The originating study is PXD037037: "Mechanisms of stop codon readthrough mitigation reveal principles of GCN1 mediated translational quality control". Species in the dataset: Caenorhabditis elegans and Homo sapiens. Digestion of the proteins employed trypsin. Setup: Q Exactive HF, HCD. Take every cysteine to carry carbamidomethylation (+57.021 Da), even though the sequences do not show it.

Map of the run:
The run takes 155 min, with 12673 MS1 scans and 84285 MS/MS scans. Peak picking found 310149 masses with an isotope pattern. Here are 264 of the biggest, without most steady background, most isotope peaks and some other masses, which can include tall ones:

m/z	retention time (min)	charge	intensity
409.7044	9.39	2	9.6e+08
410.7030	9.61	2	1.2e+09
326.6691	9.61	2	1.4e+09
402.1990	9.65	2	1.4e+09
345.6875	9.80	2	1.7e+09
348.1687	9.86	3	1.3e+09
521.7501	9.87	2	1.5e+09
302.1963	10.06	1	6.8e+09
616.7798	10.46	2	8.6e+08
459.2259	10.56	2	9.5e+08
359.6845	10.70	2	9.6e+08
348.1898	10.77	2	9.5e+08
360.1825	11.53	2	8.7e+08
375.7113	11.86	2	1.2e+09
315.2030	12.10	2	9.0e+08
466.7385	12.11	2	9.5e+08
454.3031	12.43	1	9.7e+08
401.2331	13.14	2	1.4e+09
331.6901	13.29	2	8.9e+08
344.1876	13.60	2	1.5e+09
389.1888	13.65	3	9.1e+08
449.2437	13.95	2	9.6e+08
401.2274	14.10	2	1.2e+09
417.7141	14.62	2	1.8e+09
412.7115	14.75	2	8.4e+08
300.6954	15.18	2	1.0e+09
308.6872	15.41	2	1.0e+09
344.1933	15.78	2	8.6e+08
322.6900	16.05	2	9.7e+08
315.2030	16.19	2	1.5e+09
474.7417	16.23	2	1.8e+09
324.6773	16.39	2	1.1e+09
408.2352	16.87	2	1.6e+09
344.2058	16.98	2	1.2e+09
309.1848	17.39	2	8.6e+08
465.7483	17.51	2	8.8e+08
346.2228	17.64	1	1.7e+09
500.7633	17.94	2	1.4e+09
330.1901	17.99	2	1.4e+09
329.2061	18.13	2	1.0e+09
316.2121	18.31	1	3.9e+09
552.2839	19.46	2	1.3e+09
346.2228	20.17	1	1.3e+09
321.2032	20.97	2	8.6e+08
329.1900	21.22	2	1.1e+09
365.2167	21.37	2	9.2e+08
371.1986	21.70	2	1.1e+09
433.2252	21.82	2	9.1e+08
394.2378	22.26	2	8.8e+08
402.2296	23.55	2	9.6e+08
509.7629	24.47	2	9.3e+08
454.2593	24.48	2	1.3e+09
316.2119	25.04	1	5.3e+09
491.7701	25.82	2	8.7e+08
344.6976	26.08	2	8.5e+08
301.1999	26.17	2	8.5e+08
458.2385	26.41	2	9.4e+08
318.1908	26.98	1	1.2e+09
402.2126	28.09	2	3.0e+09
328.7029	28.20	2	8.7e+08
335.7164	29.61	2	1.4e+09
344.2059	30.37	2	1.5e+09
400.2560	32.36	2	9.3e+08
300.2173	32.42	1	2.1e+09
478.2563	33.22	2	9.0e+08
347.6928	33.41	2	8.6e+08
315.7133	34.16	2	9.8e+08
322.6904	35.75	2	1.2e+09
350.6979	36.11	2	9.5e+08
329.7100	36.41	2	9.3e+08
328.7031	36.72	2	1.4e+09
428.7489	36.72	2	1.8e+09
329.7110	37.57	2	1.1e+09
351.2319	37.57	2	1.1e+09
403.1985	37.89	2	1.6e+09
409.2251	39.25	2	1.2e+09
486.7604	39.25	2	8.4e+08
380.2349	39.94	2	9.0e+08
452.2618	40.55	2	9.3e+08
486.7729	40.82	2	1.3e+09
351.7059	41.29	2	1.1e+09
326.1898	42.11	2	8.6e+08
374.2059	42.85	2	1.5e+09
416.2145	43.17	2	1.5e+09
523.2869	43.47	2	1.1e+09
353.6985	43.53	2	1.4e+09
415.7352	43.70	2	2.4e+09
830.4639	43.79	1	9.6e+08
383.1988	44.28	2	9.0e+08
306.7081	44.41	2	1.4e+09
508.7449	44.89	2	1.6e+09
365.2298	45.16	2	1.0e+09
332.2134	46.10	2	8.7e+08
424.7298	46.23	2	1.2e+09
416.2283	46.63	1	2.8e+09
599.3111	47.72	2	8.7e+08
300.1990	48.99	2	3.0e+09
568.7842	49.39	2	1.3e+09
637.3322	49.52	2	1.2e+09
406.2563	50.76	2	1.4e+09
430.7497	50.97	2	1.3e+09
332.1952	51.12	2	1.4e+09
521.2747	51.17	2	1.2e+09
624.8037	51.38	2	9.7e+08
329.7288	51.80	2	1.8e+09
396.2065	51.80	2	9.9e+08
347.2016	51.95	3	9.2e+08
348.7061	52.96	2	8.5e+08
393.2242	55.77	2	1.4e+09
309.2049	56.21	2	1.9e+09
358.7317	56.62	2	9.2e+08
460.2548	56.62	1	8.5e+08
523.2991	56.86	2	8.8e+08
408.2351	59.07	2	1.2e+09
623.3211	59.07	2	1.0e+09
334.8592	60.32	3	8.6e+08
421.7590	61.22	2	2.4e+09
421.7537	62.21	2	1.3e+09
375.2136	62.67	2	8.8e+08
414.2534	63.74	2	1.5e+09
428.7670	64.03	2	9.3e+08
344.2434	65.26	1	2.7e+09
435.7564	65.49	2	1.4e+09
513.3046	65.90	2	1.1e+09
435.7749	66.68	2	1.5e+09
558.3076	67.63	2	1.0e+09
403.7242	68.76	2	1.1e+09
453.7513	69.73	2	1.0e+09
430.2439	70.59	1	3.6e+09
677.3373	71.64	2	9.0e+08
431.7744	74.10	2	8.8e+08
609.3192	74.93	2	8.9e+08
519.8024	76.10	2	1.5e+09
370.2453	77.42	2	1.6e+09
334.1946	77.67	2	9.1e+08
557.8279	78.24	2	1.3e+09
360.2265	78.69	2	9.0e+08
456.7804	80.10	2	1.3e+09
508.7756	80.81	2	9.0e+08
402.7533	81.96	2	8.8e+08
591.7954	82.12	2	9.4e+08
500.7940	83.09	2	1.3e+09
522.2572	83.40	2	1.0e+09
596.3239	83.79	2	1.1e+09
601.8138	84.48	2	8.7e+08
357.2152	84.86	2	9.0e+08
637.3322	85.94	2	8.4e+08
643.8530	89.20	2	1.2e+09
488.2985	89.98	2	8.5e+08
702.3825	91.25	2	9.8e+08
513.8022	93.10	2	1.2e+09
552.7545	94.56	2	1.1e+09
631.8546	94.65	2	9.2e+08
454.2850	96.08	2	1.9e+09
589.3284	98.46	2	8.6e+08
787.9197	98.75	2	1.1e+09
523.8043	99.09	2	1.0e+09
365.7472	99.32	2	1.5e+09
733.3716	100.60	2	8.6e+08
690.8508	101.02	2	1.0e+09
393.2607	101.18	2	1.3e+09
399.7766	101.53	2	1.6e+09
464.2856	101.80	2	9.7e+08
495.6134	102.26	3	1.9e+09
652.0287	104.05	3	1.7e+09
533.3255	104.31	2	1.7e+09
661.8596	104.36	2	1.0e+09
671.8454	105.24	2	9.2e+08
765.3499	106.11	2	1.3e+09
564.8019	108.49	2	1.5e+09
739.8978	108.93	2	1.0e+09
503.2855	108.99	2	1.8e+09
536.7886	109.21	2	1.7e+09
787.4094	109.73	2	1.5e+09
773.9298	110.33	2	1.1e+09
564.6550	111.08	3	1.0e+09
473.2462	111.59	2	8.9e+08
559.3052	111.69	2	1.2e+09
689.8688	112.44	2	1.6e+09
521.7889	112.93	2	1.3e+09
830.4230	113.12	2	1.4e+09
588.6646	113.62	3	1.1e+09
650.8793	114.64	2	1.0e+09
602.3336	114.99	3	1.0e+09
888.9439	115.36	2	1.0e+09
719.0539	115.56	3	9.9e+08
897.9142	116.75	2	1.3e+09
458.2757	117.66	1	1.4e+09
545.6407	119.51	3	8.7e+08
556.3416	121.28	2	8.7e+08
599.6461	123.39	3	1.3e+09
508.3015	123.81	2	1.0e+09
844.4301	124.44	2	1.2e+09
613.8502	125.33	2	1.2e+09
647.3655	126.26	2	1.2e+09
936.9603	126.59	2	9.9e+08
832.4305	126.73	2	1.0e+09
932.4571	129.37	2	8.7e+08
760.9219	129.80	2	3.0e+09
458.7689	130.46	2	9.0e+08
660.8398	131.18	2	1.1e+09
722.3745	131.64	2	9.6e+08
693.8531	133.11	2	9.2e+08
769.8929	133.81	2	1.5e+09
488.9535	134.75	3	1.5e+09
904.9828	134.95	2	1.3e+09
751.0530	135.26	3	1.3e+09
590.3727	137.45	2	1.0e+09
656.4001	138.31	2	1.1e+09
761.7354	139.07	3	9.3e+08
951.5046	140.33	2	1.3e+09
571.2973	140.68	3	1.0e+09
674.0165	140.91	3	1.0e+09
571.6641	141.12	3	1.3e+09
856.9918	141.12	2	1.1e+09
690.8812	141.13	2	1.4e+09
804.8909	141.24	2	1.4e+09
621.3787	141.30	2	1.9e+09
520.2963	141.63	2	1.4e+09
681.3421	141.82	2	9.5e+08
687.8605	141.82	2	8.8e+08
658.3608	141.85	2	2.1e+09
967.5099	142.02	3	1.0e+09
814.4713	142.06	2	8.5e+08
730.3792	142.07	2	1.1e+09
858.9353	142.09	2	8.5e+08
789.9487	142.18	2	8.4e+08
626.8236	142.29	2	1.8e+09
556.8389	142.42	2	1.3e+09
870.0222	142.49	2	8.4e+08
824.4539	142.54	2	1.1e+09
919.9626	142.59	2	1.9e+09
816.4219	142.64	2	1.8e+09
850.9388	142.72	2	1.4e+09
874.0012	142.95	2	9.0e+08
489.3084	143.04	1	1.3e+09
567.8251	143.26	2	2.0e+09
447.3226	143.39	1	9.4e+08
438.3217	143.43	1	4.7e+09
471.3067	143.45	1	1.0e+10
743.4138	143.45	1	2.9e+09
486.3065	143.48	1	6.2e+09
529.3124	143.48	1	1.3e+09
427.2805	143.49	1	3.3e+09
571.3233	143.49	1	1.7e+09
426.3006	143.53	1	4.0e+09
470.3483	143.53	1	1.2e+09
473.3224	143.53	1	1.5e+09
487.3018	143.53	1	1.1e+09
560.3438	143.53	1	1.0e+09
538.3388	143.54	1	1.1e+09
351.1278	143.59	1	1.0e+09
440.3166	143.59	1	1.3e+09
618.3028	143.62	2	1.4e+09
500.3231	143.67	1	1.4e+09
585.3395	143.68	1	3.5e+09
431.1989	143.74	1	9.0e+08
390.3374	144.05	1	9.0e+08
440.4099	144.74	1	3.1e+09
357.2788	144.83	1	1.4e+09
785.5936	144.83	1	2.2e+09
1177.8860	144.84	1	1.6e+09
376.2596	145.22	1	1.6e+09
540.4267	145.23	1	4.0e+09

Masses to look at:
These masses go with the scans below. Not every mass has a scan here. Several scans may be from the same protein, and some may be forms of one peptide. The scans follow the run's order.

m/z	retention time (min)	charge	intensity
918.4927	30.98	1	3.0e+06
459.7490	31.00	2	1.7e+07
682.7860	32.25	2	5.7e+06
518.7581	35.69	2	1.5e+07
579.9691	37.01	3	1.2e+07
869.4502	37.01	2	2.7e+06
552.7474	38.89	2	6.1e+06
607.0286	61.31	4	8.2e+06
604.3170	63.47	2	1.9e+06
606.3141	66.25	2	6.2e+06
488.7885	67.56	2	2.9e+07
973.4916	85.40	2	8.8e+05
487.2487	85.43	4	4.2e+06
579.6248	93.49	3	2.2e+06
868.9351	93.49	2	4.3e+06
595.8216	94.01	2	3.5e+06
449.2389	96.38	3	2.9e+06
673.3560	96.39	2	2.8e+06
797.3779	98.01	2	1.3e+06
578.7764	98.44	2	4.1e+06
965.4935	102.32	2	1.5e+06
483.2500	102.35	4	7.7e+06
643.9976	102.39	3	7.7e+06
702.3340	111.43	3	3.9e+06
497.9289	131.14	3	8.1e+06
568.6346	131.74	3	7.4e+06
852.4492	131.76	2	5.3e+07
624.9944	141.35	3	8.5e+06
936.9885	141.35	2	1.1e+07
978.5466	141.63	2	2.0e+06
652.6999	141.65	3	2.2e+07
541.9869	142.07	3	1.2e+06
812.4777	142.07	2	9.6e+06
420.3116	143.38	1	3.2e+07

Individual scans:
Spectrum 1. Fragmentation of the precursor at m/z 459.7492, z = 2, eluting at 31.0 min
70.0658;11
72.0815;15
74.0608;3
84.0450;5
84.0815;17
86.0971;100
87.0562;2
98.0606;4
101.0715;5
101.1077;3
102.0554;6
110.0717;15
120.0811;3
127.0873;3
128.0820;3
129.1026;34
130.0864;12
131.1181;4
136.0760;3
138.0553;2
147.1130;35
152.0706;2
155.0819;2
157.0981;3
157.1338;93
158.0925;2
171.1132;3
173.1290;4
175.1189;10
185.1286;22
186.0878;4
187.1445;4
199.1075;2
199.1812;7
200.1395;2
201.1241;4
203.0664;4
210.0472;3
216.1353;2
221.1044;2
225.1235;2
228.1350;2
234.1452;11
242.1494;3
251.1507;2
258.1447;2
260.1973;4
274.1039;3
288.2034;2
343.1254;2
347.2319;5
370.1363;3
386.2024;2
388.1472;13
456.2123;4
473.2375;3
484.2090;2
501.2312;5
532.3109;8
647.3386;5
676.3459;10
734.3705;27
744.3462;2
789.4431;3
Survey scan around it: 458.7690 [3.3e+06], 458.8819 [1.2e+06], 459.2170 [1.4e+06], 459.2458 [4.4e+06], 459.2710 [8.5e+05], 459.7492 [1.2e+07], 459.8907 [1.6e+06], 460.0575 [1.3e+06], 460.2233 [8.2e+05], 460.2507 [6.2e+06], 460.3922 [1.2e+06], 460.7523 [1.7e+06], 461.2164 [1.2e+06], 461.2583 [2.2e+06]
Suggested sequence: ALSDANISK [0.99]
From: Laminin subunit beta-1 (lam-1, O44565)
Fragment matches: immonium K-NH3 at 84.0815 | immonium L/I at 86.0971 | immonium N at 87.0562 | immonium K at 101.1077 | y1-H2O at 129.1026 | y1-NH3 at 130.0864 | y1 at 147.1130 | a2 at 157.1338 | int(AN-CO) at 158.0925 | int(LS-CO) at 173.1290 | b2 at 185.1286 | int(AN) at 186.0878 | int(NI-CO) at 200.1395 | int(LS) at 201.1241 | int(SD) at 203.0664 | y2-H2O at 216.1353 | int(NI) at 228.1350 | y2 at 234.1452 | y5-NH3++ at 258.1447 | int(SDA) at 274.1039 | y3 at 347.2319 | int(ANIS) at 386.2024 | int(SDAN) at 388.1472 | y5 at 532.3109 | y6 at 647.3386 | y7 at 734.3705

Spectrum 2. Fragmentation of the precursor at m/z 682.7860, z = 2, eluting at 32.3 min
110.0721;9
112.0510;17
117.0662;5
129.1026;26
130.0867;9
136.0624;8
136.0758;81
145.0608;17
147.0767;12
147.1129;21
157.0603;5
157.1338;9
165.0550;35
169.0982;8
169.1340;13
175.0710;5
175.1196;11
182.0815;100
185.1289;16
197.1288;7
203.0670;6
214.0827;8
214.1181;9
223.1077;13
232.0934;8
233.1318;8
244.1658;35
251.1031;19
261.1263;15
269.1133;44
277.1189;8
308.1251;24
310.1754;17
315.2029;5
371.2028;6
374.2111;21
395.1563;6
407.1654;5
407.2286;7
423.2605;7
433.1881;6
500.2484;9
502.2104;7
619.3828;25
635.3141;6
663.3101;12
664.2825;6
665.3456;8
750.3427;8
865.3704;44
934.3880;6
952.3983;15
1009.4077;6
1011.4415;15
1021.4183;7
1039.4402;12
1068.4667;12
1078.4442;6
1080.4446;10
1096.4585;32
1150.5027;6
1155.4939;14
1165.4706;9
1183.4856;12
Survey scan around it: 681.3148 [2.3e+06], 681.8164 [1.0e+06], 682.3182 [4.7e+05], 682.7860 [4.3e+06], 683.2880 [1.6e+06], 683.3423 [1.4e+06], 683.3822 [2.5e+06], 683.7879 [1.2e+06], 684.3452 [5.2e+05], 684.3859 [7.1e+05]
Suggested sequence: VDREYSDSSGSY [0.99]
From: Aquaporin-9 (aqp-8, Q7Z137)
Fragment matches: int(SG-CO) at 117.0662 | immonium Y at 136.0758 | int(SG) at 145.0608 | int(SS-CO) at 147.0767 | int(SS-H2O) at 157.0603 | int(SS) at 175.0710 | y1 at 182.0815 | int(SD) at 203.0670 | int(SSG-H2O) at 214.0827 | int(SSG) at 232.0934 | y2-H2O at 251.1031 | y2 at 269.1133 | y3-H2O at 308.1251 | b3 at 371.2028 | y4-H2O at 395.1563 | b7++ at 433.1881 | b4 at 500.2484 | a5 at 635.3141 | b5 at 663.3101 | b6 at 750.3427 | b7 at 865.3704 | b8-H2O at 934.3880 | b8 at 952.3983 | a9 at 1011.4415 | b9-H2O at 1021.4183 | b9 at 1039.4402 | a10 at 1068.4667 | b10-H2O at 1078.4442 | b10 at 1096.4585 | a11 at 1155.4939 | b11-H2O at 1165.4706 | b11 at 1183.4856

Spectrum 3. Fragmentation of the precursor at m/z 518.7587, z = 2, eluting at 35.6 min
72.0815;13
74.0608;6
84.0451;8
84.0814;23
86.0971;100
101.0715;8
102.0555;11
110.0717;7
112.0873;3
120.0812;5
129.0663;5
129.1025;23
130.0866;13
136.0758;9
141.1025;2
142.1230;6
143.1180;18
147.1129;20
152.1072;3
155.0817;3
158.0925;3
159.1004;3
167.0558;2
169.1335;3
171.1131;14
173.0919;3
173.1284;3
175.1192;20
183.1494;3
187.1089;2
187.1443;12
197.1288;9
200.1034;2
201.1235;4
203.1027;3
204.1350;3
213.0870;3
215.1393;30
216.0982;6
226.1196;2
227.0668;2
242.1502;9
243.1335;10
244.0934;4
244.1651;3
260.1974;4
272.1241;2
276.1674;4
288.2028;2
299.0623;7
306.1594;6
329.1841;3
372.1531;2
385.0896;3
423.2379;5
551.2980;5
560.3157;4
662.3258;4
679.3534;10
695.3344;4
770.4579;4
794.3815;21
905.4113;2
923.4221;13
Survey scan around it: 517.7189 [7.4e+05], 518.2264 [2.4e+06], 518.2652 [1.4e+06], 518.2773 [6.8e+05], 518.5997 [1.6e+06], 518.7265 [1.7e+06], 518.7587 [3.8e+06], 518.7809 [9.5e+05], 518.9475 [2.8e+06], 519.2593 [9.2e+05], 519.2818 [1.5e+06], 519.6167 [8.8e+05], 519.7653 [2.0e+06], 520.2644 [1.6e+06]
Suggested sequence: IEDQQFTR [0.99]
From: Aquaporin-9 (aqp-8, Q7Z137)
Fragment matches: immonium T at 74.0608 | immonium E-H2O at 84.0451 | immonium L/I at 86.0971 | immonium Q at 101.0715 | immonium E at 102.0555 | immonium R-NH3 at 112.0873 | immonium F at 120.0812 | y1-NH3 at 158.0925 | y1 at 175.1192 | a2 at 215.1393 | int(DQ-CO) at 216.0982 | b2 at 243.1335 | int(DQ) at 244.0934 | y2 at 276.1674 | int(DQQ) at 372.1531 | y3 at 423.2379 | y4 at 551.2980 | y5-NH3 at 662.3258 | y5 at 679.3534 | y6 at 794.3815 | y7-H2O at 905.4113 | y7 at 923.4221

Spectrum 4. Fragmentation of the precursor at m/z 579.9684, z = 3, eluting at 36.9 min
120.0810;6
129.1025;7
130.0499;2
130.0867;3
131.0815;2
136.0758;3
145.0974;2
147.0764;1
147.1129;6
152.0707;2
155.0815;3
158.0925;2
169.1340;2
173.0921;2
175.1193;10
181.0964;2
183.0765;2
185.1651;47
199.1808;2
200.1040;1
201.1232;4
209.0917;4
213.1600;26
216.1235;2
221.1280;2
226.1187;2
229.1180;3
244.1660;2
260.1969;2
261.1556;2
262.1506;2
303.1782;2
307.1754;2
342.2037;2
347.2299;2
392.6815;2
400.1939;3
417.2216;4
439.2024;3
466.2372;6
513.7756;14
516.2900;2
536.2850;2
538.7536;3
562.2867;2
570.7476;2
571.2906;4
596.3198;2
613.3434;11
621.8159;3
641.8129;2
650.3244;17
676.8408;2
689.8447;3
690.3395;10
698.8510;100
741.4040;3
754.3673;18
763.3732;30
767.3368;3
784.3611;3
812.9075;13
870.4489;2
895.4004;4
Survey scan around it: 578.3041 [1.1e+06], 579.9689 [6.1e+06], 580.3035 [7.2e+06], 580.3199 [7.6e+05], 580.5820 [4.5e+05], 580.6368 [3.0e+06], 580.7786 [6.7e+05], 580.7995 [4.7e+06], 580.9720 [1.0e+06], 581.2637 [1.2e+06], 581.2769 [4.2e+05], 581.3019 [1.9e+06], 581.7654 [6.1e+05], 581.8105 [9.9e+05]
Suggested sequence: IVEPGTDREQPVNQR [0.99]
From: 4-coumarate--CoA ligase (acs-14, Q19339)
Fragment matches: int(PG) at 155.0815 | y1-NH3 at 158.0925 | y1 at 175.1193 | a2 at 185.1651 | int(VE-CO) at 201.1232 | b2 at 213.1600 | int(QP) at 226.1187 | int(VE) at 229.1180 | y2 at 303.1782 | y5++ at 307.1754 | b3 at 342.2037 | y3-NH3 at 400.1939 | y3 at 417.2216 | y12+++ at 466.2372 | y8++ at 513.7756 | y4 at 516.2900 | y9-H2O++ at 562.2867 | y9++ at 571.2906 | y5-NH3 at 596.3198 | y5 at 613.3434 | y10++ at 621.8159 | y11-NH3++ at 641.8129 | y11++ at 650.3244 | y12-H2O++ at 689.8447 | y12-NH3++ at 690.3395 | y12++ at 698.8510 | y6 at 741.4040 | y13-H2O++ at 754.3673 | y13++ at 763.3732 | y14++ at 812.9075 | y7 at 870.4489

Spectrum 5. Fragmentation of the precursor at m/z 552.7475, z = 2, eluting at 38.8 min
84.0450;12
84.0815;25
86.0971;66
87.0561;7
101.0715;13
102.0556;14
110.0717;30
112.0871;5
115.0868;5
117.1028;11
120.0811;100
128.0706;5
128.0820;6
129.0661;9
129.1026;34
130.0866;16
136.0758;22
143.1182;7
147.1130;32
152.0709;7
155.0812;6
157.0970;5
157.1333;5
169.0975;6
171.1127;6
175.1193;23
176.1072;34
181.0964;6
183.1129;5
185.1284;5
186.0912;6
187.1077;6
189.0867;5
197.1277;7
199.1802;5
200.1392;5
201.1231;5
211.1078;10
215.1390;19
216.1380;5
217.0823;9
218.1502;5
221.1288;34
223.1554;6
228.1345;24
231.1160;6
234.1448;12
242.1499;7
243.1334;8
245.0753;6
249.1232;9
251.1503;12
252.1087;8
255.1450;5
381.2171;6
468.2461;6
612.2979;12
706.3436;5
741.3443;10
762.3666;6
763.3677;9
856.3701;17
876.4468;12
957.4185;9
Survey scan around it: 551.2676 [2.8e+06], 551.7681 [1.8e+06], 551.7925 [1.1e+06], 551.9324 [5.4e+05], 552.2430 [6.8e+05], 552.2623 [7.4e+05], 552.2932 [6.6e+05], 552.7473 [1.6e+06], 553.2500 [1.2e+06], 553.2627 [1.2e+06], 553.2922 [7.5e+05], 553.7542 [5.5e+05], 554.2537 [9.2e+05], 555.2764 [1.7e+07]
Suggested sequence: FTDEGSSFSK [0.99]
From: Expressed conserved protein (spsp-1, Q19138)
Fragment matches: immonium E-H2O at 84.0450 | immonium K-NH3 at 84.0815 | immonium E at 102.0556 | immonium F at 120.0811 | y1-H2O at 129.1026 | y1-NH3 at 130.0866 | y1 at 147.1130 | y2-H2O at 216.1380 | a2 at 221.1288 | b2-H2O at 231.1160 | y2 at 234.1448 | b2 at 249.1232 | y3 at 381.2171 | y4 at 468.2461 | y6 at 612.2979 | y7 at 741.3443 | y8 at 856.3701 | y9 at 957.4185

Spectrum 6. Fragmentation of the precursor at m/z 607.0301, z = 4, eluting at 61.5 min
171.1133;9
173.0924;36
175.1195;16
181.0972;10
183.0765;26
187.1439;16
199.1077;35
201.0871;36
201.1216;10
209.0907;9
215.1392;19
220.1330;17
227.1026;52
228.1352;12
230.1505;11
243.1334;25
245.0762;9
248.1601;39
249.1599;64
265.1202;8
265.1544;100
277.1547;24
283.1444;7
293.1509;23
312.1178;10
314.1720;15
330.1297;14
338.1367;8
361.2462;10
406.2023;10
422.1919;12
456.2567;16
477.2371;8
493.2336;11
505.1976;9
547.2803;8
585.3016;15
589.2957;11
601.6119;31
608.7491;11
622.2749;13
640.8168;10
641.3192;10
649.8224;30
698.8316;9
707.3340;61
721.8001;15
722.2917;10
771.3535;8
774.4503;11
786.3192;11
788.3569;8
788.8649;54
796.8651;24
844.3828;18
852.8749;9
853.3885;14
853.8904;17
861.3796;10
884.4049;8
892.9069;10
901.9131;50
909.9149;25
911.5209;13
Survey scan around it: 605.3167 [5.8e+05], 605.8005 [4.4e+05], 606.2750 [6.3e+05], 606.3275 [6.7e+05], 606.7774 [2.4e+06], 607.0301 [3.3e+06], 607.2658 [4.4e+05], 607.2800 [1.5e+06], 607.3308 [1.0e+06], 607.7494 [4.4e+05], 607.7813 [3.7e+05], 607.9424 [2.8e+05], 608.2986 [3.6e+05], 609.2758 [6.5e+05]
Suggested sequence: not identified

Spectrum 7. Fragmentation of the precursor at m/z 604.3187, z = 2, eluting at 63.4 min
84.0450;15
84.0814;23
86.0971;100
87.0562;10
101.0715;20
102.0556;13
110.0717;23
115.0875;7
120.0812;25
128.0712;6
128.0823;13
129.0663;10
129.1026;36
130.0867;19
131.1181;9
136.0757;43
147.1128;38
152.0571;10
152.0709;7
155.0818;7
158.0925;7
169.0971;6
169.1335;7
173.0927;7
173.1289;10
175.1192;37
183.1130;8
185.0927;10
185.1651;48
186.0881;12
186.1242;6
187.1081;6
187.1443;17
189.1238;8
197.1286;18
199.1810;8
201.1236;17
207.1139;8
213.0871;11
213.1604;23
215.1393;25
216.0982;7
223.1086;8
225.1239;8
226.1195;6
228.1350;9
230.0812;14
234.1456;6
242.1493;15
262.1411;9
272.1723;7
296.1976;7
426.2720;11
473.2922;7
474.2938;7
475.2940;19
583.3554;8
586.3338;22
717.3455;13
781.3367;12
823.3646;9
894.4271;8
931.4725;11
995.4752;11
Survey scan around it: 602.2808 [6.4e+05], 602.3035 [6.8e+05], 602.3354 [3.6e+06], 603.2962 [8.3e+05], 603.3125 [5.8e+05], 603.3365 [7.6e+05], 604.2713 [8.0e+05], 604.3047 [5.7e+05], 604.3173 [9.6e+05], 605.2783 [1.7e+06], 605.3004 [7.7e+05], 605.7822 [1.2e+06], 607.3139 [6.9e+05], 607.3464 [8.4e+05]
Suggested sequence: VLTLAM[Oxidation]ETADK [0.99]
From: Phosphoglucomutase-2 (pgm-2, O45934)
Fragment matches: immonium E-H2O at 84.0450 | immonium K-NH3 at 84.0814 | immonium L/I at 86.0971 | immonium E at 102.0556 | y1-H2O at 129.1026 | y1-NH3 at 130.0867 | y1 at 147.1128 | a2 at 185.1651 | b2 at 213.1604 | y2 at 262.1411 | b3-H2O at 296.1976 | y7-CH4SO at 717.3455 | y7 at 781.3367 | y8 at 894.4271 | y9-CH4SO at 931.4725 | y9 at 995.4752

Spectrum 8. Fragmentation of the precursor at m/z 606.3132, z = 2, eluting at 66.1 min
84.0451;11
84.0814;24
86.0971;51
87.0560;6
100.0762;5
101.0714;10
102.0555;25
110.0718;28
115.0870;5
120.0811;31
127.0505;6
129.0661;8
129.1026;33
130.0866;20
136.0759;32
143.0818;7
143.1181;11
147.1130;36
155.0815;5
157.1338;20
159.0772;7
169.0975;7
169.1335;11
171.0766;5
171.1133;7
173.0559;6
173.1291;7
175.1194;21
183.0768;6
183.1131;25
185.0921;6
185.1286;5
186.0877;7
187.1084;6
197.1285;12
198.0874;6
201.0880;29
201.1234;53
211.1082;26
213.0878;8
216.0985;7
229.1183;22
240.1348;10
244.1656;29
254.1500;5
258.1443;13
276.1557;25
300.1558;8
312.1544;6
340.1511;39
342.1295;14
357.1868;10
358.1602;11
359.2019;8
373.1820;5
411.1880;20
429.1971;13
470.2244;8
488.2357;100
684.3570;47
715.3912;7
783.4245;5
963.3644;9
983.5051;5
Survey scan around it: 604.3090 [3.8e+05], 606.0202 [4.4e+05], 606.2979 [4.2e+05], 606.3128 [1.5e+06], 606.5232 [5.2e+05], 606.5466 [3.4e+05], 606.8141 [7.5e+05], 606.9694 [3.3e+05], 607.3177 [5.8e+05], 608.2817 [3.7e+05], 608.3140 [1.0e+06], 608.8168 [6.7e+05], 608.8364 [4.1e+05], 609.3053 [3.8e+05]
Suggested sequence: EVEAVPVPDEK [0.99]
From: Copper transport protein (CELE_F27C1.2, Q6BEW1)
Fragment matches: immonium E-H2O at 84.0451 | immonium K-NH3 at 84.0814 | a1 at 102.0555 | y1-H2O at 129.1026 | y1-NH3 at 130.0866 | int(AV-CO) at 143.1181 | y1 at 147.1130 | int(VP-CO) at 169.1335 | int(AV) at 171.1133 | int(EA-H2O) at 183.0768 | int(PD-CO) at 185.0921 | int(VP) at 197.1285 | int(EA) at 201.0880 | a2 at 201.1234 | b2-H2O at 211.1082 | int(PD) at 213.0878 | b2 at 229.1183 | y2-H2O at 258.1443 | y2 at 276.1557 | int(VEA) at 300.1558 | int(VPD) at 312.1544 | b3-H2O at 340.1511 | int(PDE) at 342.1295 | b3 at 358.1602 | b4-H2O at 411.1880 | b4 at 429.1971 | y4-H2O at 470.2244 | y4 at 488.2357 | y6 at 684.3570 | y7 at 783.4245 | y9 at 983.5051

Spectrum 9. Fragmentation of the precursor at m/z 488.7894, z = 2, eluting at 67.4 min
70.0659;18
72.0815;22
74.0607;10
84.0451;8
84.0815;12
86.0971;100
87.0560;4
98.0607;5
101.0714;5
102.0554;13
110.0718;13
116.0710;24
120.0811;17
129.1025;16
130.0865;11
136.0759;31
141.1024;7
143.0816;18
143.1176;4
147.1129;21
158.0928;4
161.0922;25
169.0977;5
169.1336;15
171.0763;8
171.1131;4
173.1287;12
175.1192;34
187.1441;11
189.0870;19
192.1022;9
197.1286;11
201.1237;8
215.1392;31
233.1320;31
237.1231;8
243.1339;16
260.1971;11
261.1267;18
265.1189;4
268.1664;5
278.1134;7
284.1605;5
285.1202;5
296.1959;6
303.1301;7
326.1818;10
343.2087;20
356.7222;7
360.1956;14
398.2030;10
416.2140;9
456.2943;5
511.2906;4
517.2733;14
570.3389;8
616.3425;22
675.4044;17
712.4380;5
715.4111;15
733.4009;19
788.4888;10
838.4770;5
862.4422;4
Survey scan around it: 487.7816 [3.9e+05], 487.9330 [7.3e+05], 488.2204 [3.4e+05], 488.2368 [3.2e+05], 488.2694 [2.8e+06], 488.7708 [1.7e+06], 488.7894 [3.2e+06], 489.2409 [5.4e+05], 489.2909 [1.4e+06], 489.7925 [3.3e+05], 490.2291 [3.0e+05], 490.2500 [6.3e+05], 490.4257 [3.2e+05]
Suggested sequence: STLSNTILK [0.98]
From: RRM domain-containing protein (nifk-1, Q22135)
Fragment matches: immonium T at 74.0607 | immonium K-NH3 at 84.0815 | immonium L/I at 86.0971 | immonium N at 87.0560 | y1-H2O at 129.1025 | y1-NH3 at 130.0865 | y1 at 147.1129 | a2 at 161.0922 | b2-H2O at 171.0763 | b2 at 189.0870 | y2 at 260.1971 | b3-H2O at 284.1605 | int(SNT-H2O) at 285.1202 | int(SNT) at 303.1301 | int(TLSN) at 416.2140 | y6 at 675.4044 | y7 at 788.4888

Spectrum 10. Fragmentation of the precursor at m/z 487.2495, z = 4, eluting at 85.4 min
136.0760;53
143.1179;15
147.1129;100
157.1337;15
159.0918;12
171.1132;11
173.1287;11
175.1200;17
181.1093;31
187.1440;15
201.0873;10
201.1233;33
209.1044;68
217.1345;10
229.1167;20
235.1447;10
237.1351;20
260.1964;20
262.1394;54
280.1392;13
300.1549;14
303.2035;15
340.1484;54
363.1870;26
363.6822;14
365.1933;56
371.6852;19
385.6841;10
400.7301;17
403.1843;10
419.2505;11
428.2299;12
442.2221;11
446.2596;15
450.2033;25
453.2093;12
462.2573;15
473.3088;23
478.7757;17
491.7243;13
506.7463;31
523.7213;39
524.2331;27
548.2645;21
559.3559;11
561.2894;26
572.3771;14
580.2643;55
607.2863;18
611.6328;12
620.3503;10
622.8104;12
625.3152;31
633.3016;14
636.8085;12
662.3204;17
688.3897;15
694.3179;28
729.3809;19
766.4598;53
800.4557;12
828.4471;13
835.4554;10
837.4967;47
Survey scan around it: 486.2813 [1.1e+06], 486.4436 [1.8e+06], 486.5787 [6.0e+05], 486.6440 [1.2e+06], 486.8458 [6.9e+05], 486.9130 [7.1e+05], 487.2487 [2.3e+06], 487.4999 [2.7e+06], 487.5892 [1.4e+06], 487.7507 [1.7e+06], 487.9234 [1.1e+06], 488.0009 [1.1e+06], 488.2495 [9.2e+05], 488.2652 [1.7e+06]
Suggested sequence: ISERPYHEM[Oxidation]LLDAIDK [0.99]
From: 4-coumarate--CoA ligase (acs-14, Q19339)
Fragment matches: immonium Y at 136.0760 | y1 at 147.1129 | a2 at 173.1287 | b2 at 201.1233 | y2 at 262.1394 | int(LDA) at 300.1549 | b7++ at 442.2221 | y4 at 446.2596 | b8++ at 506.7463 | y5 at 561.2894 | b9++ at 580.2643 | y15+++ at 611.6328 | b10++ at 636.8085

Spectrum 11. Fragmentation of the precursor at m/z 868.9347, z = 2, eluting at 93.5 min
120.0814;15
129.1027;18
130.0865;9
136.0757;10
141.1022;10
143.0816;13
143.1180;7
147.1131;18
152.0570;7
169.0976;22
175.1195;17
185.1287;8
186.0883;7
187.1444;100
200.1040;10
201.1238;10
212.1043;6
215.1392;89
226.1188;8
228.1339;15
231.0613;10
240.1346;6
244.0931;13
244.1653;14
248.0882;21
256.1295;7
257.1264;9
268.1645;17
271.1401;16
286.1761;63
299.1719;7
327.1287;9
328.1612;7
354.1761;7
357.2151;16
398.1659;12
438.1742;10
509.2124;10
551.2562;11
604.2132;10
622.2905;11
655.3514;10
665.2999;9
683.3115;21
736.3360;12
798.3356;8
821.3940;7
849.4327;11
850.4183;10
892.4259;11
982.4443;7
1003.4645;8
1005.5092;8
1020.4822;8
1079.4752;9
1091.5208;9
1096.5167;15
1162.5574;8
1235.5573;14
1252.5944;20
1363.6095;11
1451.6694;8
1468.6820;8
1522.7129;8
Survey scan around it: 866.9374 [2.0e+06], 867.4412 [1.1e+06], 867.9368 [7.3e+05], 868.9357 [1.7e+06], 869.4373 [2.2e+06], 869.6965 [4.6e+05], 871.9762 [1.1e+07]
Suggested sequence: TLAAQGVNIADHNALND [0.99]
From: Cytochrome c oxidase assembly factor 6 homolog (coa-6, A5JYU1)
Fragment matches: int(AA) at 143.0816 | int(LA) at 185.1287 | int(QG) at 186.0883 | a2 at 187.1444 | int(AQ) at 200.1040 | b2 at 215.1392 | int(NI) at 228.1339 | y2-NH3 at 231.0613 | y2 at 248.0882 | int(AQG) at 257.1264 | b3-H2O at 268.1645 | int(AAQ) at 271.1401 | b3 at 286.1761 | int(NIA) at 299.1719 | int(AAQG) at 328.1612 | b4 at 357.2151 | int(ADHN) at 438.1742 | y6-H2O at 665.2999 | y6 at 683.3115 | y7 at 798.3356 | y9 at 982.4443 | y10-NH3 at 1079.4752 | y10 at 1096.5167 | y12-NH3 at 1235.5573 | y12 at 1252.5944 | y13-NH3 at 1363.6095 | y14 at 1451.6694 | y15 at 1522.7129

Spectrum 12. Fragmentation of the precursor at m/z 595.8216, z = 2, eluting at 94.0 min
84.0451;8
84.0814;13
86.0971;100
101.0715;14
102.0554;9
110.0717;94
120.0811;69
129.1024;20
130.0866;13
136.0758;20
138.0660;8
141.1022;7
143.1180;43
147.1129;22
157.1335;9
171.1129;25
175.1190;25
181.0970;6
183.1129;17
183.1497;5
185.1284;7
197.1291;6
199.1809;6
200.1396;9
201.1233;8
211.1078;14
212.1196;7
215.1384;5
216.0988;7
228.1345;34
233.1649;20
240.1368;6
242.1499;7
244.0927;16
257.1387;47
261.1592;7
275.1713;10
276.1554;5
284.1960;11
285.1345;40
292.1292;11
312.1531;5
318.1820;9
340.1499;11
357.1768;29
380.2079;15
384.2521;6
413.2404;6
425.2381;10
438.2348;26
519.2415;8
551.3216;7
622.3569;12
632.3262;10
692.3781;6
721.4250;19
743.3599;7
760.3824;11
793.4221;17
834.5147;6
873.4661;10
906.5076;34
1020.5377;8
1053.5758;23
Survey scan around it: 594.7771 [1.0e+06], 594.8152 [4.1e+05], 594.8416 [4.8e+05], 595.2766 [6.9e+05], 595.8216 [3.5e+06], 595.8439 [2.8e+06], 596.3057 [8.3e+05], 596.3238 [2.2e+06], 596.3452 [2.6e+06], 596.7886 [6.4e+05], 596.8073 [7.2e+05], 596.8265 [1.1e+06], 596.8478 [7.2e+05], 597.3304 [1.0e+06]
Suggested sequence: HFITFEQLR [0.99]
From: 4-coumarate--CoA ligase (acs-14, Q19339)
Fragment matches: immonium E-H2O at 84.0451 | immonium L/I at 86.0971 | immonium Q at 101.0715 | immonium E at 102.0554 | immonium H at 110.0717 | immonium F at 120.0811 | y1 at 175.1190 | int(IT-H2O) at 197.1291 | int(IT) at 215.1384 | int(FI-CO) at 233.1649 | int(QL) at 242.1499 | a2 at 257.1387 | int(FI) at 261.1592 | b2 at 285.1345 | b3-H2O at 380.2079 | y5 at 692.3781 | y6 at 793.4221 | y7 at 906.5076 | y8 at 1053.5758

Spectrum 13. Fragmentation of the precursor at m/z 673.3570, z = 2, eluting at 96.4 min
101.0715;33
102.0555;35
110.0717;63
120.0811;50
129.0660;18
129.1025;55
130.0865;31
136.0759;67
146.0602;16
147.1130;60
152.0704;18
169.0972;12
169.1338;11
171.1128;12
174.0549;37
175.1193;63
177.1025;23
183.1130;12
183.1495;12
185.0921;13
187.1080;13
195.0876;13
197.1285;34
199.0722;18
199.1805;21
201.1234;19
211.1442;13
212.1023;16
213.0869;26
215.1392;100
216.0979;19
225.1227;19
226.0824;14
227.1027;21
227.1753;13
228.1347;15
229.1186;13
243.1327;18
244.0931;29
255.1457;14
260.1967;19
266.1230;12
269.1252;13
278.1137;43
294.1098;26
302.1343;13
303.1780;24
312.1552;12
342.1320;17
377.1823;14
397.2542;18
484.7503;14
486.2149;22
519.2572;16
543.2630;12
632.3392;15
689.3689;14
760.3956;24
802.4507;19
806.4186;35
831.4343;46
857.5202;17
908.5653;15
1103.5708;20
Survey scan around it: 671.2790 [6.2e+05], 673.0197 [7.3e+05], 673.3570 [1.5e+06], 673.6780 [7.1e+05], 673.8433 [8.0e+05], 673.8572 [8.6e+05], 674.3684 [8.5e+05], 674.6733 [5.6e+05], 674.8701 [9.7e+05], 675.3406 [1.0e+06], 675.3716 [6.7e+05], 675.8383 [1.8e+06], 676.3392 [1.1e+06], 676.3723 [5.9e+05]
Suggested sequence: EISDVLYEHIK [0.99]
From: Vacuolar protein-sorting-associated protein 36 (vps-36, Q19519)
Fragment matches: a1 at 102.0555 | immonium H at 110.0717 | y1-H2O at 129.1025 | y1-NH3 at 130.0865 | immonium Y at 136.0759 | y1 at 147.1130 | a2 at 215.1392 | b2-H2O at 225.1227 | b2 at 243.1327 | y2 at 260.1967 | int(SDV) at 302.1343 | b3-H2O at 312.1552 | y3 at 397.2542 | y5 at 689.3689 | y6 at 802.4507 | y9 at 1103.5708

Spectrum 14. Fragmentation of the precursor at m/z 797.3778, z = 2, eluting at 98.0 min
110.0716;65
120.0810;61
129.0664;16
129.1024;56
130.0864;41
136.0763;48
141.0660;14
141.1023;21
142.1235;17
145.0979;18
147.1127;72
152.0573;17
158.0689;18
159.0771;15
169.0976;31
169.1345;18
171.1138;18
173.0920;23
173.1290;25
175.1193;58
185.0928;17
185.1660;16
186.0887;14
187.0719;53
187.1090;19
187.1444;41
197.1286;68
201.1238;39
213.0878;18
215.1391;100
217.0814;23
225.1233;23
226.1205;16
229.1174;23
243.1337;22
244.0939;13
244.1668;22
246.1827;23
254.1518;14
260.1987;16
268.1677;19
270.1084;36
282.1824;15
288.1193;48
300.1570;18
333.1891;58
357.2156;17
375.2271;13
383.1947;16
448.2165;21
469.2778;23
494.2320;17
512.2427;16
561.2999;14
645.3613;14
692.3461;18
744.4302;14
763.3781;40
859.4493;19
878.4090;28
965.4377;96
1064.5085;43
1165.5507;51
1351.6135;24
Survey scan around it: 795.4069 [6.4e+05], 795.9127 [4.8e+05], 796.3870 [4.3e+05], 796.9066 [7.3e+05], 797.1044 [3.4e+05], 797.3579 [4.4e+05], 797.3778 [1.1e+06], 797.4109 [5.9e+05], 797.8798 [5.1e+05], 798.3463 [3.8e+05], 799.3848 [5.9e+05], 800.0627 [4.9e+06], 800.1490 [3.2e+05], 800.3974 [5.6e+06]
Suggested sequence: ELGETVSDAMIDTGR [0.99]
From: Expressed conserved protein (spsp-1, Q19138)
Fragment matches: y1 at 175.1193 | a2 at 215.1391 | b2-H2O at 225.1233 | b2 at 243.1337 | int(GET-H2O) at 270.1084 | int(GET) at 288.1193 | b3 at 300.1570 | y3 at 333.1891 | y4 at 448.2165 | b5-H2O at 512.2427 | y5 at 561.2999 | y6 at 692.3461 | y7 at 763.3781 | y8 at 878.4090 | y9 at 965.4377 | y10 at 1064.5085 | y11 at 1165.5507 | y13 at 1351.6135

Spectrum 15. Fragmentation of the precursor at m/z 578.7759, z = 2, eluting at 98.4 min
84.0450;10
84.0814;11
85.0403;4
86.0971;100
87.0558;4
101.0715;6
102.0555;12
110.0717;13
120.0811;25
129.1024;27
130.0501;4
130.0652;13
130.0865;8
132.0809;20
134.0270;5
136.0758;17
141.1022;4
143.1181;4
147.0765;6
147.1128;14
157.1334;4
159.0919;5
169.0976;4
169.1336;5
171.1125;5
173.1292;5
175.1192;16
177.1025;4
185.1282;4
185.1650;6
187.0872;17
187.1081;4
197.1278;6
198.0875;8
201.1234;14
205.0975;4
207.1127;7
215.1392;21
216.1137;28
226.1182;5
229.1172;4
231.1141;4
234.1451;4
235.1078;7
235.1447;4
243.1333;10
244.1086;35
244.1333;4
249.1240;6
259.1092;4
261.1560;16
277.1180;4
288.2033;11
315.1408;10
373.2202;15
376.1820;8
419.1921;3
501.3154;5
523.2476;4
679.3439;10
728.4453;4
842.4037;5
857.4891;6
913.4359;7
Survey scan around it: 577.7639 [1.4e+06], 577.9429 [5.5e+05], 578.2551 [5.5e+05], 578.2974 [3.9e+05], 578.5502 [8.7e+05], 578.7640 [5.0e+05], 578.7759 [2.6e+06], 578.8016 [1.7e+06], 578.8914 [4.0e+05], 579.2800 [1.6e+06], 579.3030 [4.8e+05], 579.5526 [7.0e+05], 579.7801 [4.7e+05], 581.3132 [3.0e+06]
Suggested sequence: GWAYVGFDNK [0.99]
From: RRM domain-containing protein (nifk-1, Q22135)
Fragment matches: immonium K-NH3 at 84.0814 | immonium N at 87.0558 | immonium F at 120.0811 | y1-H2O at 129.1024 | y1-NH3 at 130.0865 | immonium Y at 136.0758 | y1 at 147.1128 | immonium W at 159.0919 | a2 at 216.1137 | b2 at 244.1086 | y2-NH3 at 244.1333 | y2 at 261.1560 | b3 at 315.1408 | y3 at 376.1820 | int(VGFD) at 419.1921 | y4 at 523.2476 | y6 at 679.3439 | y7 at 842.4037 | y8 at 913.4359

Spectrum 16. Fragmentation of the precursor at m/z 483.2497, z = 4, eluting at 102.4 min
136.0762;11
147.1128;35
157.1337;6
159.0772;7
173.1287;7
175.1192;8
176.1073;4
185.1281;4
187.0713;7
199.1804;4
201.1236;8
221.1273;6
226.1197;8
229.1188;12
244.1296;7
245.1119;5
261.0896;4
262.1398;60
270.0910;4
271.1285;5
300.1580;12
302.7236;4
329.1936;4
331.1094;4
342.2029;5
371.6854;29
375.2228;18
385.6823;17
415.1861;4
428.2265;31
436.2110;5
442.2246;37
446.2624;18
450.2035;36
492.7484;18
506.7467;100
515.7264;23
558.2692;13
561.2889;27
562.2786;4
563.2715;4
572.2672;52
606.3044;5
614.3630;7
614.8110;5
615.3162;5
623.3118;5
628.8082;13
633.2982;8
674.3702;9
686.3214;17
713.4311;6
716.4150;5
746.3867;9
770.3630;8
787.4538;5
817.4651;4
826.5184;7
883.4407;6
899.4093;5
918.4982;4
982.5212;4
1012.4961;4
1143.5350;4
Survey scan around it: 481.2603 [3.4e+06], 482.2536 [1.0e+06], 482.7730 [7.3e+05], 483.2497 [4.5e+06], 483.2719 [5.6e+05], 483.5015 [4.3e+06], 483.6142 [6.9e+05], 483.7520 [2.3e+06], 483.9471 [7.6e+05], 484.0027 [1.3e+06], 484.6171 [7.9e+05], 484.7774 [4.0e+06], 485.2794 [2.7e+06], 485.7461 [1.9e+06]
Against scan 10, this peptide measures about 16.00 Da lighter. The peaks in common include that scan's b2, b7++, b8++, y1, y2, y4 and y5. Shifted by that mass, divided by the ion's charge: that scan's b9++ to 572.2672, b10++ to 628.8082, y15+++ to 606.3044.
Suggested sequence: ISERPYHEMLLDAIDK [0.99]
From: 4-coumarate--CoA ligase (acs-14, Q19339)
Fragment matches: immonium Y at 136.0762 | y1 at 147.1128 | int(AI-CO) at 157.1337 | int(DA-CO) at 159.0772 | a2 at 173.1287 | int(AI) at 185.1281 | int(DA) at 187.0713 | b2 at 201.1236 | int(LD) at 229.1188 | y2-H2O at 244.1296 | y2-NH3 at 245.1119 | int(EM) at 261.0896 | y2 at 262.1398 | int(LDA) at 300.1580 | int(LLD) at 342.2029 | y3 at 375.2228 | int(DAID) at 415.1861 | b7++ at 442.2246 | y4 at 446.2624 | b8++ at 506.7467 | y5 at 561.2889 | b9++ at 572.2672 | y15+++ at 606.3044 | b10++ at 628.8082 | y6 at 674.3702 | b6 at 746.3867 | y7 at 787.4538 | b7 at 883.4407 | y8 at 918.4982 | b8 at 1012.4961 | b9 at 1143.5350

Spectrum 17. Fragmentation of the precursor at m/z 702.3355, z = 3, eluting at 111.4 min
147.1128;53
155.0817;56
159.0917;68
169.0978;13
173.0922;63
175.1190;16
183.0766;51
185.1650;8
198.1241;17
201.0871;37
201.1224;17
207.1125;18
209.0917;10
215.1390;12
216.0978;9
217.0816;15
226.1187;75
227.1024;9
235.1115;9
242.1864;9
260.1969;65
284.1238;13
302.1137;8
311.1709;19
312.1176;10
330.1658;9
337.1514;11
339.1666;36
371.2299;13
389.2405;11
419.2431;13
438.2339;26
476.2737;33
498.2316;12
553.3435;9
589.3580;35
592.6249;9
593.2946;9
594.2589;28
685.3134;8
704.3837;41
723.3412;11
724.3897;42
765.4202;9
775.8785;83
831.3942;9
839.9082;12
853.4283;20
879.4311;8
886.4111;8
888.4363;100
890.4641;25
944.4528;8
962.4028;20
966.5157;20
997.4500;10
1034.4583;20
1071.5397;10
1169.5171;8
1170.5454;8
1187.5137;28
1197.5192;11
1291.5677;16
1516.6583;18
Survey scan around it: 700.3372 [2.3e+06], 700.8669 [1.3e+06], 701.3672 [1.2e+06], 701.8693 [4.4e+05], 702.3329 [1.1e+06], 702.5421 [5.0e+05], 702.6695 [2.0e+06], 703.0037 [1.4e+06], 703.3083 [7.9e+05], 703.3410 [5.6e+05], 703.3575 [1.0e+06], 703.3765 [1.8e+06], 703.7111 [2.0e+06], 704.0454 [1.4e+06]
Suggested sequence: EAEPQPRDEYWDLSELK [0.99]
From: Phosphoglucomutase-2 (pgm-2, O45934)
Fragment matches: y1 at 147.1128 | immonium W at 159.0917 | a2 at 173.0922 | b2-H2O at 183.0766 | int(PQ-CO) at 198.1241 | b2 at 201.0871 | int(LS) at 201.1224 | int(EP-H2O) at 209.0917 | int(SE) at 217.0816 | int(PQ) at 226.1187 | int(EP) at 227.1024 | y2-H2O at 242.1864 | y2 at 260.1969 | int(WD) at 302.1137 | b3-H2O at 312.1176 | int(LSE) at 330.1658 | y3-H2O at 371.2299 | y3 at 389.2405 | y4 at 476.2737 | int(PRDE) at 498.2316 | y5 at 589.3580 | y14+++ at 592.6249 | y6 at 704.3837 | int(PQPRDE) at 723.3412 | y12++ at 775.8785 | y13-NH3++ at 831.3942 | y13++ at 839.9082 | y14-H2O++ at 879.4311 | y14++ at 888.4363 | y7 at 890.4641 | b9-H2O at 1034.4583 | b10-H2O at 1197.5192

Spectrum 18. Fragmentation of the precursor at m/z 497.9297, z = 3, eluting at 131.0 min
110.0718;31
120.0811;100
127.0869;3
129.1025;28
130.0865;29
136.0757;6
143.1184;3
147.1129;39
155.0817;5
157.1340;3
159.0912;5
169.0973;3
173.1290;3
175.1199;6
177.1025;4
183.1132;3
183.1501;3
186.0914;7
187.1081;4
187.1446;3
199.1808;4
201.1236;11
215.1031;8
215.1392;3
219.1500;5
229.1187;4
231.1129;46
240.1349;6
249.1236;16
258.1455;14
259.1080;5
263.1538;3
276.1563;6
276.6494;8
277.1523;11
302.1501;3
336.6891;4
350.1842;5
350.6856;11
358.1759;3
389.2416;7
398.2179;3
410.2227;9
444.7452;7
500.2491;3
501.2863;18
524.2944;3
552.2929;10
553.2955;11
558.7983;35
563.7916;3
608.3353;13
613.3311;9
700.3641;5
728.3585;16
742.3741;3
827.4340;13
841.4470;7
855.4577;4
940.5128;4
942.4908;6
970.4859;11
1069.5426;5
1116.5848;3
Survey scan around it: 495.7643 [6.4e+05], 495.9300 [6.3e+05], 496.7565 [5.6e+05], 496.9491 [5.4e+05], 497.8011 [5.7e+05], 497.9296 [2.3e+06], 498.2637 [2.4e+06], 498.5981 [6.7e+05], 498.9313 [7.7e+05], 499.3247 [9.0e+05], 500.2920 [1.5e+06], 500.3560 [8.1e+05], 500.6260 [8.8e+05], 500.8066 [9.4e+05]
Suggested sequence: EFVDLLRDDLEK [0.99]
From: guanylate kinase (guk-1, P91425)
Fragment matches: immonium F at 120.0811 | y1-H2O at 129.1025 | y1-NH3 at 130.0865 | y1 at 147.1129 | int(VD-CO) at 187.1081 | int(DL-CO) at 201.1236 | int(VD) at 215.1031 | int(DL) at 229.1187 | a2 at 249.1236 | y2-H2O at 258.1455 | b2-H2O at 259.1080 | y2 at 276.1563 | b3-H2O at 358.1759 | y3 at 389.2416 | y7++ at 444.7452 | int(LRDD) at 500.2491 | y8++ at 501.2863 | y9++ at 558.7983 | y10++ at 608.3353 | y9 at 1116.5848

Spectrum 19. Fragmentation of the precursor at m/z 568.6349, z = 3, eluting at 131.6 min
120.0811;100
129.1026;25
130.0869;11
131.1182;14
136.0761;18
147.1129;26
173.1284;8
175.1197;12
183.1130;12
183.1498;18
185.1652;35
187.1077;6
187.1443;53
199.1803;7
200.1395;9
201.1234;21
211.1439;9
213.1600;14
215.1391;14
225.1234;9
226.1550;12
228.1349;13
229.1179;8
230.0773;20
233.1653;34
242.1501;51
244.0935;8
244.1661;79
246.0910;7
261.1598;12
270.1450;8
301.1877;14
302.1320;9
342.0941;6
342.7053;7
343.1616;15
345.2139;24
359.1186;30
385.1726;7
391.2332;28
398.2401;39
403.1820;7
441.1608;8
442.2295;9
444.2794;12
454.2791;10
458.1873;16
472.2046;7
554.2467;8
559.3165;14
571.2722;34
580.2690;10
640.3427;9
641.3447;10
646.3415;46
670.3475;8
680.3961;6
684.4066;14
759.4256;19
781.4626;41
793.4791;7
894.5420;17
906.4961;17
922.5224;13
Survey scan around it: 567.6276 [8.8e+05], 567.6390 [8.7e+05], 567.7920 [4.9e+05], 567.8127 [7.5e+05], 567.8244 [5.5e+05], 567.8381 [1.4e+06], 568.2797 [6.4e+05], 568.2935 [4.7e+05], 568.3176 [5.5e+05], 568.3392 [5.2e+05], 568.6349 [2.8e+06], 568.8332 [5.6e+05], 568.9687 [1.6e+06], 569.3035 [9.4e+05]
Suggested sequence: VIDNEVQFISDVTPK [0.99]
From: RRM domain-containing protein (nifk-1, Q22135)
Fragment matches: immonium F at 120.0811 | y1-H2O at 129.1026 | y1-NH3 at 130.0869 | y1 at 147.1129 | a2 at 185.1652 | b2 at 213.1600 | y2-H2O at 226.1550 | y2 at 244.1661 | int(IDN) at 343.1616 | y3 at 345.2139 | int(DNE) at 359.1186 | int(SDVT) at 403.1820 | b4 at 442.2295 | y4 at 444.2794 | int(DNEV) at 458.1873 | int(IDNE) at 472.2046 | b5-NH3 at 554.2467 | b5 at 571.2722 | y6 at 646.3415 | b6 at 670.3475 | y7 at 759.4256 | y8 at 906.4961

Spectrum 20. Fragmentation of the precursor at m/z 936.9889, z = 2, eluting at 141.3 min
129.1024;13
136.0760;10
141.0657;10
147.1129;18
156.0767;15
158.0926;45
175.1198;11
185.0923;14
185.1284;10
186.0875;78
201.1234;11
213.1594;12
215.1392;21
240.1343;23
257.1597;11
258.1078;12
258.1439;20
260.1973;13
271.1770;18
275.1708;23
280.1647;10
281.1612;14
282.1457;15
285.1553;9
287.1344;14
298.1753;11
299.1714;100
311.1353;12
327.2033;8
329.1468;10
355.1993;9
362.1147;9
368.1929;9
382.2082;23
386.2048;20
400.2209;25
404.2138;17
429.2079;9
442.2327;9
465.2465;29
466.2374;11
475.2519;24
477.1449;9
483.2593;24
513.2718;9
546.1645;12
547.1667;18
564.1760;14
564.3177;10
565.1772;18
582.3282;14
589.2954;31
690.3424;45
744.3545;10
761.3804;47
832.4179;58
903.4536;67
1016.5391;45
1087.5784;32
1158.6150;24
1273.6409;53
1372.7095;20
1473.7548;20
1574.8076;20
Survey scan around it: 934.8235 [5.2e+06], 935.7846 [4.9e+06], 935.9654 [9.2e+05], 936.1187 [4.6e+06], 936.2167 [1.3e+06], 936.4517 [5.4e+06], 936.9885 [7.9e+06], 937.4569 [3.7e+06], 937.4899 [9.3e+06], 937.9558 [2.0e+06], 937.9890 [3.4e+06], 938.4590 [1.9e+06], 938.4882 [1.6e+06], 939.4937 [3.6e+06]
Suggested sequence: NALTTVDAALAAATNAEQK [0.99]
From: Laminin subunit beta-1 (lam-1, O44565)
Fragment matches: y1-H2O at 129.1024 | y1 at 147.1129 | a2 at 158.0926 | int(AL) at 185.1284 | b2 at 186.0875 | int(TV) at 201.1234 | int(LT) at 215.1392 | y2-H2O at 257.1597 | int(EQ) at 258.1078 | y2-NH3 at 258.1439 | a3 at 271.1770 | y2 at 275.1708 | b3-H2O at 281.1612 | b3-NH3 at 282.1457 | int(ATN) at 287.1344 | b3 at 299.1714 | int(AEQ-H2O) at 311.1353 | int(AALA) at 327.2033 | int(AEQ) at 329.1468 | b4-H2O at 382.2082 | y3-H2O at 386.2048 | b4 at 400.2209 | y3 at 404.2138 | y4 at 475.2519 | b5-H2O at 483.2593 | b6-H2O at 582.3282 | y5 at 589.2954 | y6 at 690.3424 | y7-NH3 at 744.3545 | y7 at 761.3804 | y8 at 832.4179 | y9 at 903.4536 | y10 at 1016.5391 | y11 at 1087.5784 | y12 at 1158.6150 | y13 at 1273.6409 | y14 at 1372.7095 | y15 at 1473.7548 | y16 at 1574.8076

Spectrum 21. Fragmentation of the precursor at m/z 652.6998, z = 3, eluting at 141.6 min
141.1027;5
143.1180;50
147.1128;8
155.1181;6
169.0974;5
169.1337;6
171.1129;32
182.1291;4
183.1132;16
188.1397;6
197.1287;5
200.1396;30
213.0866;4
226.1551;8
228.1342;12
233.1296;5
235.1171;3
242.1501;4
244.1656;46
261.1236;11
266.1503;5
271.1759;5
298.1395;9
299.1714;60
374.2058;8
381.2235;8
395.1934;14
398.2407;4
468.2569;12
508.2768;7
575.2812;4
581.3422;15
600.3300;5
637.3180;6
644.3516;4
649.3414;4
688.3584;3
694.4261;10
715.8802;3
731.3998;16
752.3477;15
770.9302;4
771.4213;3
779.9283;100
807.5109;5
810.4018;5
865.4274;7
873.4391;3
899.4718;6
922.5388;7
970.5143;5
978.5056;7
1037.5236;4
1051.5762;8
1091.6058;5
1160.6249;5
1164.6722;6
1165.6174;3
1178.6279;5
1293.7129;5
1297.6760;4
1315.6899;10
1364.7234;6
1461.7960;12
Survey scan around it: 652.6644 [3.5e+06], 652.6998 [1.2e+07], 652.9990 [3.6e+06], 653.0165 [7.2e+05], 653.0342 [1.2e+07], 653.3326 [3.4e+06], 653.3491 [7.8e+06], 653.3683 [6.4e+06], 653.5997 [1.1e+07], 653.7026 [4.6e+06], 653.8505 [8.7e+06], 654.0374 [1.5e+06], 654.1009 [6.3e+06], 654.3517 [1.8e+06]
Suggested sequence: GLQVPPAELEDLLLSHPK [0.99]
From: 4-coumarate--CoA ligase (acs-14, Q19339)
Fragment matches: int(PA-CO) at 141.1027 | a2 at 143.1180 | y1 at 147.1128 | int(PA) at 169.0974 | int(VP-CO) at 169.1337 | b2 at 171.1129 | int(VP) at 197.1287 | int(QV-CO) at 200.1396 | y2-H2O at 226.1551 | int(QV) at 228.1342 | int(HP) at 235.1171 | int(LQ) at 242.1501 | y2 at 244.1656 | int(PPA) at 266.1503 | a3 at 271.1759 | int(PAE) at 298.1395 | b3 at 299.1714 | y3 at 381.2235 | int(PPAE) at 395.1934 | b4 at 398.2407 | y4 at 468.2569 | int(PPAEL) at 508.2768 | y5 at 581.3422 | int(PPAELE) at 637.3180 | y6 at 694.4261 | y13++ at 731.3998 | y14-H2O++ at 770.9302 | y14-NH3++ at 771.4213 | y14++ at 779.9283 | y7 at 807.5109 | y8 at 922.5388 | y9 at 1051.5762 | y10 at 1164.6722 | y11 at 1293.7129 | y13 at 1461.7960

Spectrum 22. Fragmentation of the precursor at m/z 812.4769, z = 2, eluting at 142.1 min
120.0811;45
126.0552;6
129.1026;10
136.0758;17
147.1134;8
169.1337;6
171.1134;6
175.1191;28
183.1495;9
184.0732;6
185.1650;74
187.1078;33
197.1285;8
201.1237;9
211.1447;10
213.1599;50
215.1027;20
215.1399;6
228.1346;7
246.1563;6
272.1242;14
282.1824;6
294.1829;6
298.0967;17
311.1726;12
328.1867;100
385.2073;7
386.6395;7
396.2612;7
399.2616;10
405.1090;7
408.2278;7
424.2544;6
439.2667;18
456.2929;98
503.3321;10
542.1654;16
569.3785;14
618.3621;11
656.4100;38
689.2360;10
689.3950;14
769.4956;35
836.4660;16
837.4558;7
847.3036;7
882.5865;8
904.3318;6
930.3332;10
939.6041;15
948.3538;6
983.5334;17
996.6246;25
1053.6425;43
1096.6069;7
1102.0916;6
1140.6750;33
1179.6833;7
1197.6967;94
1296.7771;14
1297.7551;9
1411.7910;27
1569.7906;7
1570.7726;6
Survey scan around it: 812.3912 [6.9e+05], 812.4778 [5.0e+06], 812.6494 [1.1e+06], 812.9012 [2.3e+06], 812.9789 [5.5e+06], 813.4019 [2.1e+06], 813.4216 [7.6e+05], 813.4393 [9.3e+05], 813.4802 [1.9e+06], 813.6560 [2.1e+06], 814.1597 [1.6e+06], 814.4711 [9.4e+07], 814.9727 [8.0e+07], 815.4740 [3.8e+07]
Suggested sequence: LVDVGSGGGLLSIPLAR [0.99]
From: Ubiquinone biosynthesis O-methyltransferase, mitochondrial (coq-3, O18235)
Fragment matches: int(GL) at 171.1134 | y1 at 175.1191 | int(IP-CO) at 183.1495 | a2 at 185.1650 | int(VD-CO) at 187.1078 | int(LS) at 201.1237 | int(IP) at 211.1447 | b2 at 213.1599 | int(VD) at 215.1027 | int(GGL) at 228.1346 | y2 at 246.1563 | int(DVG) at 272.1242 | int(PLA) at 282.1824 | b3 at 328.1867 | y4-NH3 at 439.2667 | y4 at 456.2929 | y5 at 569.3785 | y6 at 656.4100 | y7 at 769.4956 | b10-H2O at 837.4558 | y8 at 882.5865 | y9 at 939.6041 | y10 at 996.6246 | y11 at 1053.6425 | y12 at 1140.6750 | y13-H2O at 1179.6833 | y13 at 1197.6967 | y15 at 1411.7910

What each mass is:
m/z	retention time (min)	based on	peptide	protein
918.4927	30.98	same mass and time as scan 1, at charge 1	ALSDANISK	lam-1
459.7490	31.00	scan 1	ALSDANISK	lam-1
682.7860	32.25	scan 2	VDREYSDSSGSY	aqp-8
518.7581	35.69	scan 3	IEDQQFTR	aqp-8
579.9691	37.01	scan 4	IVEPGTDREQPVNQR	acs-14
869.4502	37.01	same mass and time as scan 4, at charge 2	IVEPGTDREQPVNQR	acs-14
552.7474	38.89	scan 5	FTDEGSSFSK	spsp-1
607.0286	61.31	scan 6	not assigned	-
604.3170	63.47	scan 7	VLTLAM[Oxidation]ETADK	pgm-2
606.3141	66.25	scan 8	EVEAVPVPDEK	Copper transport protein (Q6BEW1)
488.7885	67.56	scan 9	STLSNTILK	nifk-1
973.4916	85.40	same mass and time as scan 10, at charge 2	ISERPYHEM[Oxidation]LLDAIDK	acs-14
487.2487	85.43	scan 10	ISERPYHEM[Oxidation]LLDAIDK	acs-14
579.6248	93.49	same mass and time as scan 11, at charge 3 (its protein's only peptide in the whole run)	TLAAQGVNIADHNALND	coa-6 (rests on one peptide)
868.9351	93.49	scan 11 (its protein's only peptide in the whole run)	TLAAQGVNIADHNALND	coa-6 (rests on one peptide)
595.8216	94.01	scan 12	HFITFEQLR	acs-14
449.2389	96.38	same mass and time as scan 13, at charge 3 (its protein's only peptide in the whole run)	EISDVLYEHIK	vps-36 (rests on one peptide)
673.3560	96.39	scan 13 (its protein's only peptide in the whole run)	EISDVLYEHIK	vps-36 (rests on one peptide)
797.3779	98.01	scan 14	ELGETVSDAMIDTGR	spsp-1
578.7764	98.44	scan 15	GWAYVGFDNK	nifk-1
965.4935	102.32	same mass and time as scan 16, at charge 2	ISERPYHEMLLDAIDK	acs-14
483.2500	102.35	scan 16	ISERPYHEMLLDAIDK	acs-14
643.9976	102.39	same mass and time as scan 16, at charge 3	ISERPYHEMLLDAIDK	acs-14
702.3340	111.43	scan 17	EAEPQPRDEYWDLSELK	pgm-2
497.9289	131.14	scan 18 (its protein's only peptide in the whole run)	EFVDLLRDDLEK	guk-1 (rests on one peptide)
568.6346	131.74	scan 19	VIDNEVQFISDVTPK	nifk-1
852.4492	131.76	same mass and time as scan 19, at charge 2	VIDNEVQFISDVTPK	nifk-1
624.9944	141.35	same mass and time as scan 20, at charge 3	NALTTVDAALAAATNAEQK	lam-1
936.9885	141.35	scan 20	NALTTVDAALAAATNAEQK	lam-1
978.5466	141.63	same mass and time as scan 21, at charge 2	GLQVPPAELEDLLLSHPK	acs-14
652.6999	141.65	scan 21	GLQVPPAELEDLLLSHPK	acs-14
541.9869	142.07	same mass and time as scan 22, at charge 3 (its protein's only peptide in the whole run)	LVDVGSGGGLLSIPLAR	coq-3 (rests on one peptide)
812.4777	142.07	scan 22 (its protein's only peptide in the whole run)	LVDVGSGGGLLSIPLAR	coq-3 (rests on one peptide)
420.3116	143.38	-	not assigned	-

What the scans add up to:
- Scans 1 and 20: 2 peptides of Laminin subunit beta-1 (lam-1, O44565). These scans cover residues 1247-1255 and 1678-1696 of its 1790 residues.
- Scans 2 and 3: 2 peptides of Aquaporin-9 (aqp-8, Q7Z137). These scans cover residues 14-21 and 283-294 of its 294 residues.
- Scans 4, 10, 12, 16 and 21: 4 peptides of 4-coumarate--CoA ligase (acs-14, Q19339). These scans cover residues 12-27, 46-54, 376-390 and 448-465 of its 544 residues.
- Scans 5 and 14: 2 peptides of Expressed conserved protein (spsp-1, Q19138). These scans cover residues 256-265 and 281-295 of its 310 residues.
- Scans 7 and 17: 2 peptides of Phosphoglucomutase-2 (pgm-2, O45934). These scans cover residues 183-199 and 289-299 of its 595 residues.
- Scans 9, 15 and 19: 3 peptides of RRM domain-containing protein (nifk-1, Q22135). These scans cover residues 74-83, 188-202 and 274-282 of its 307 residues.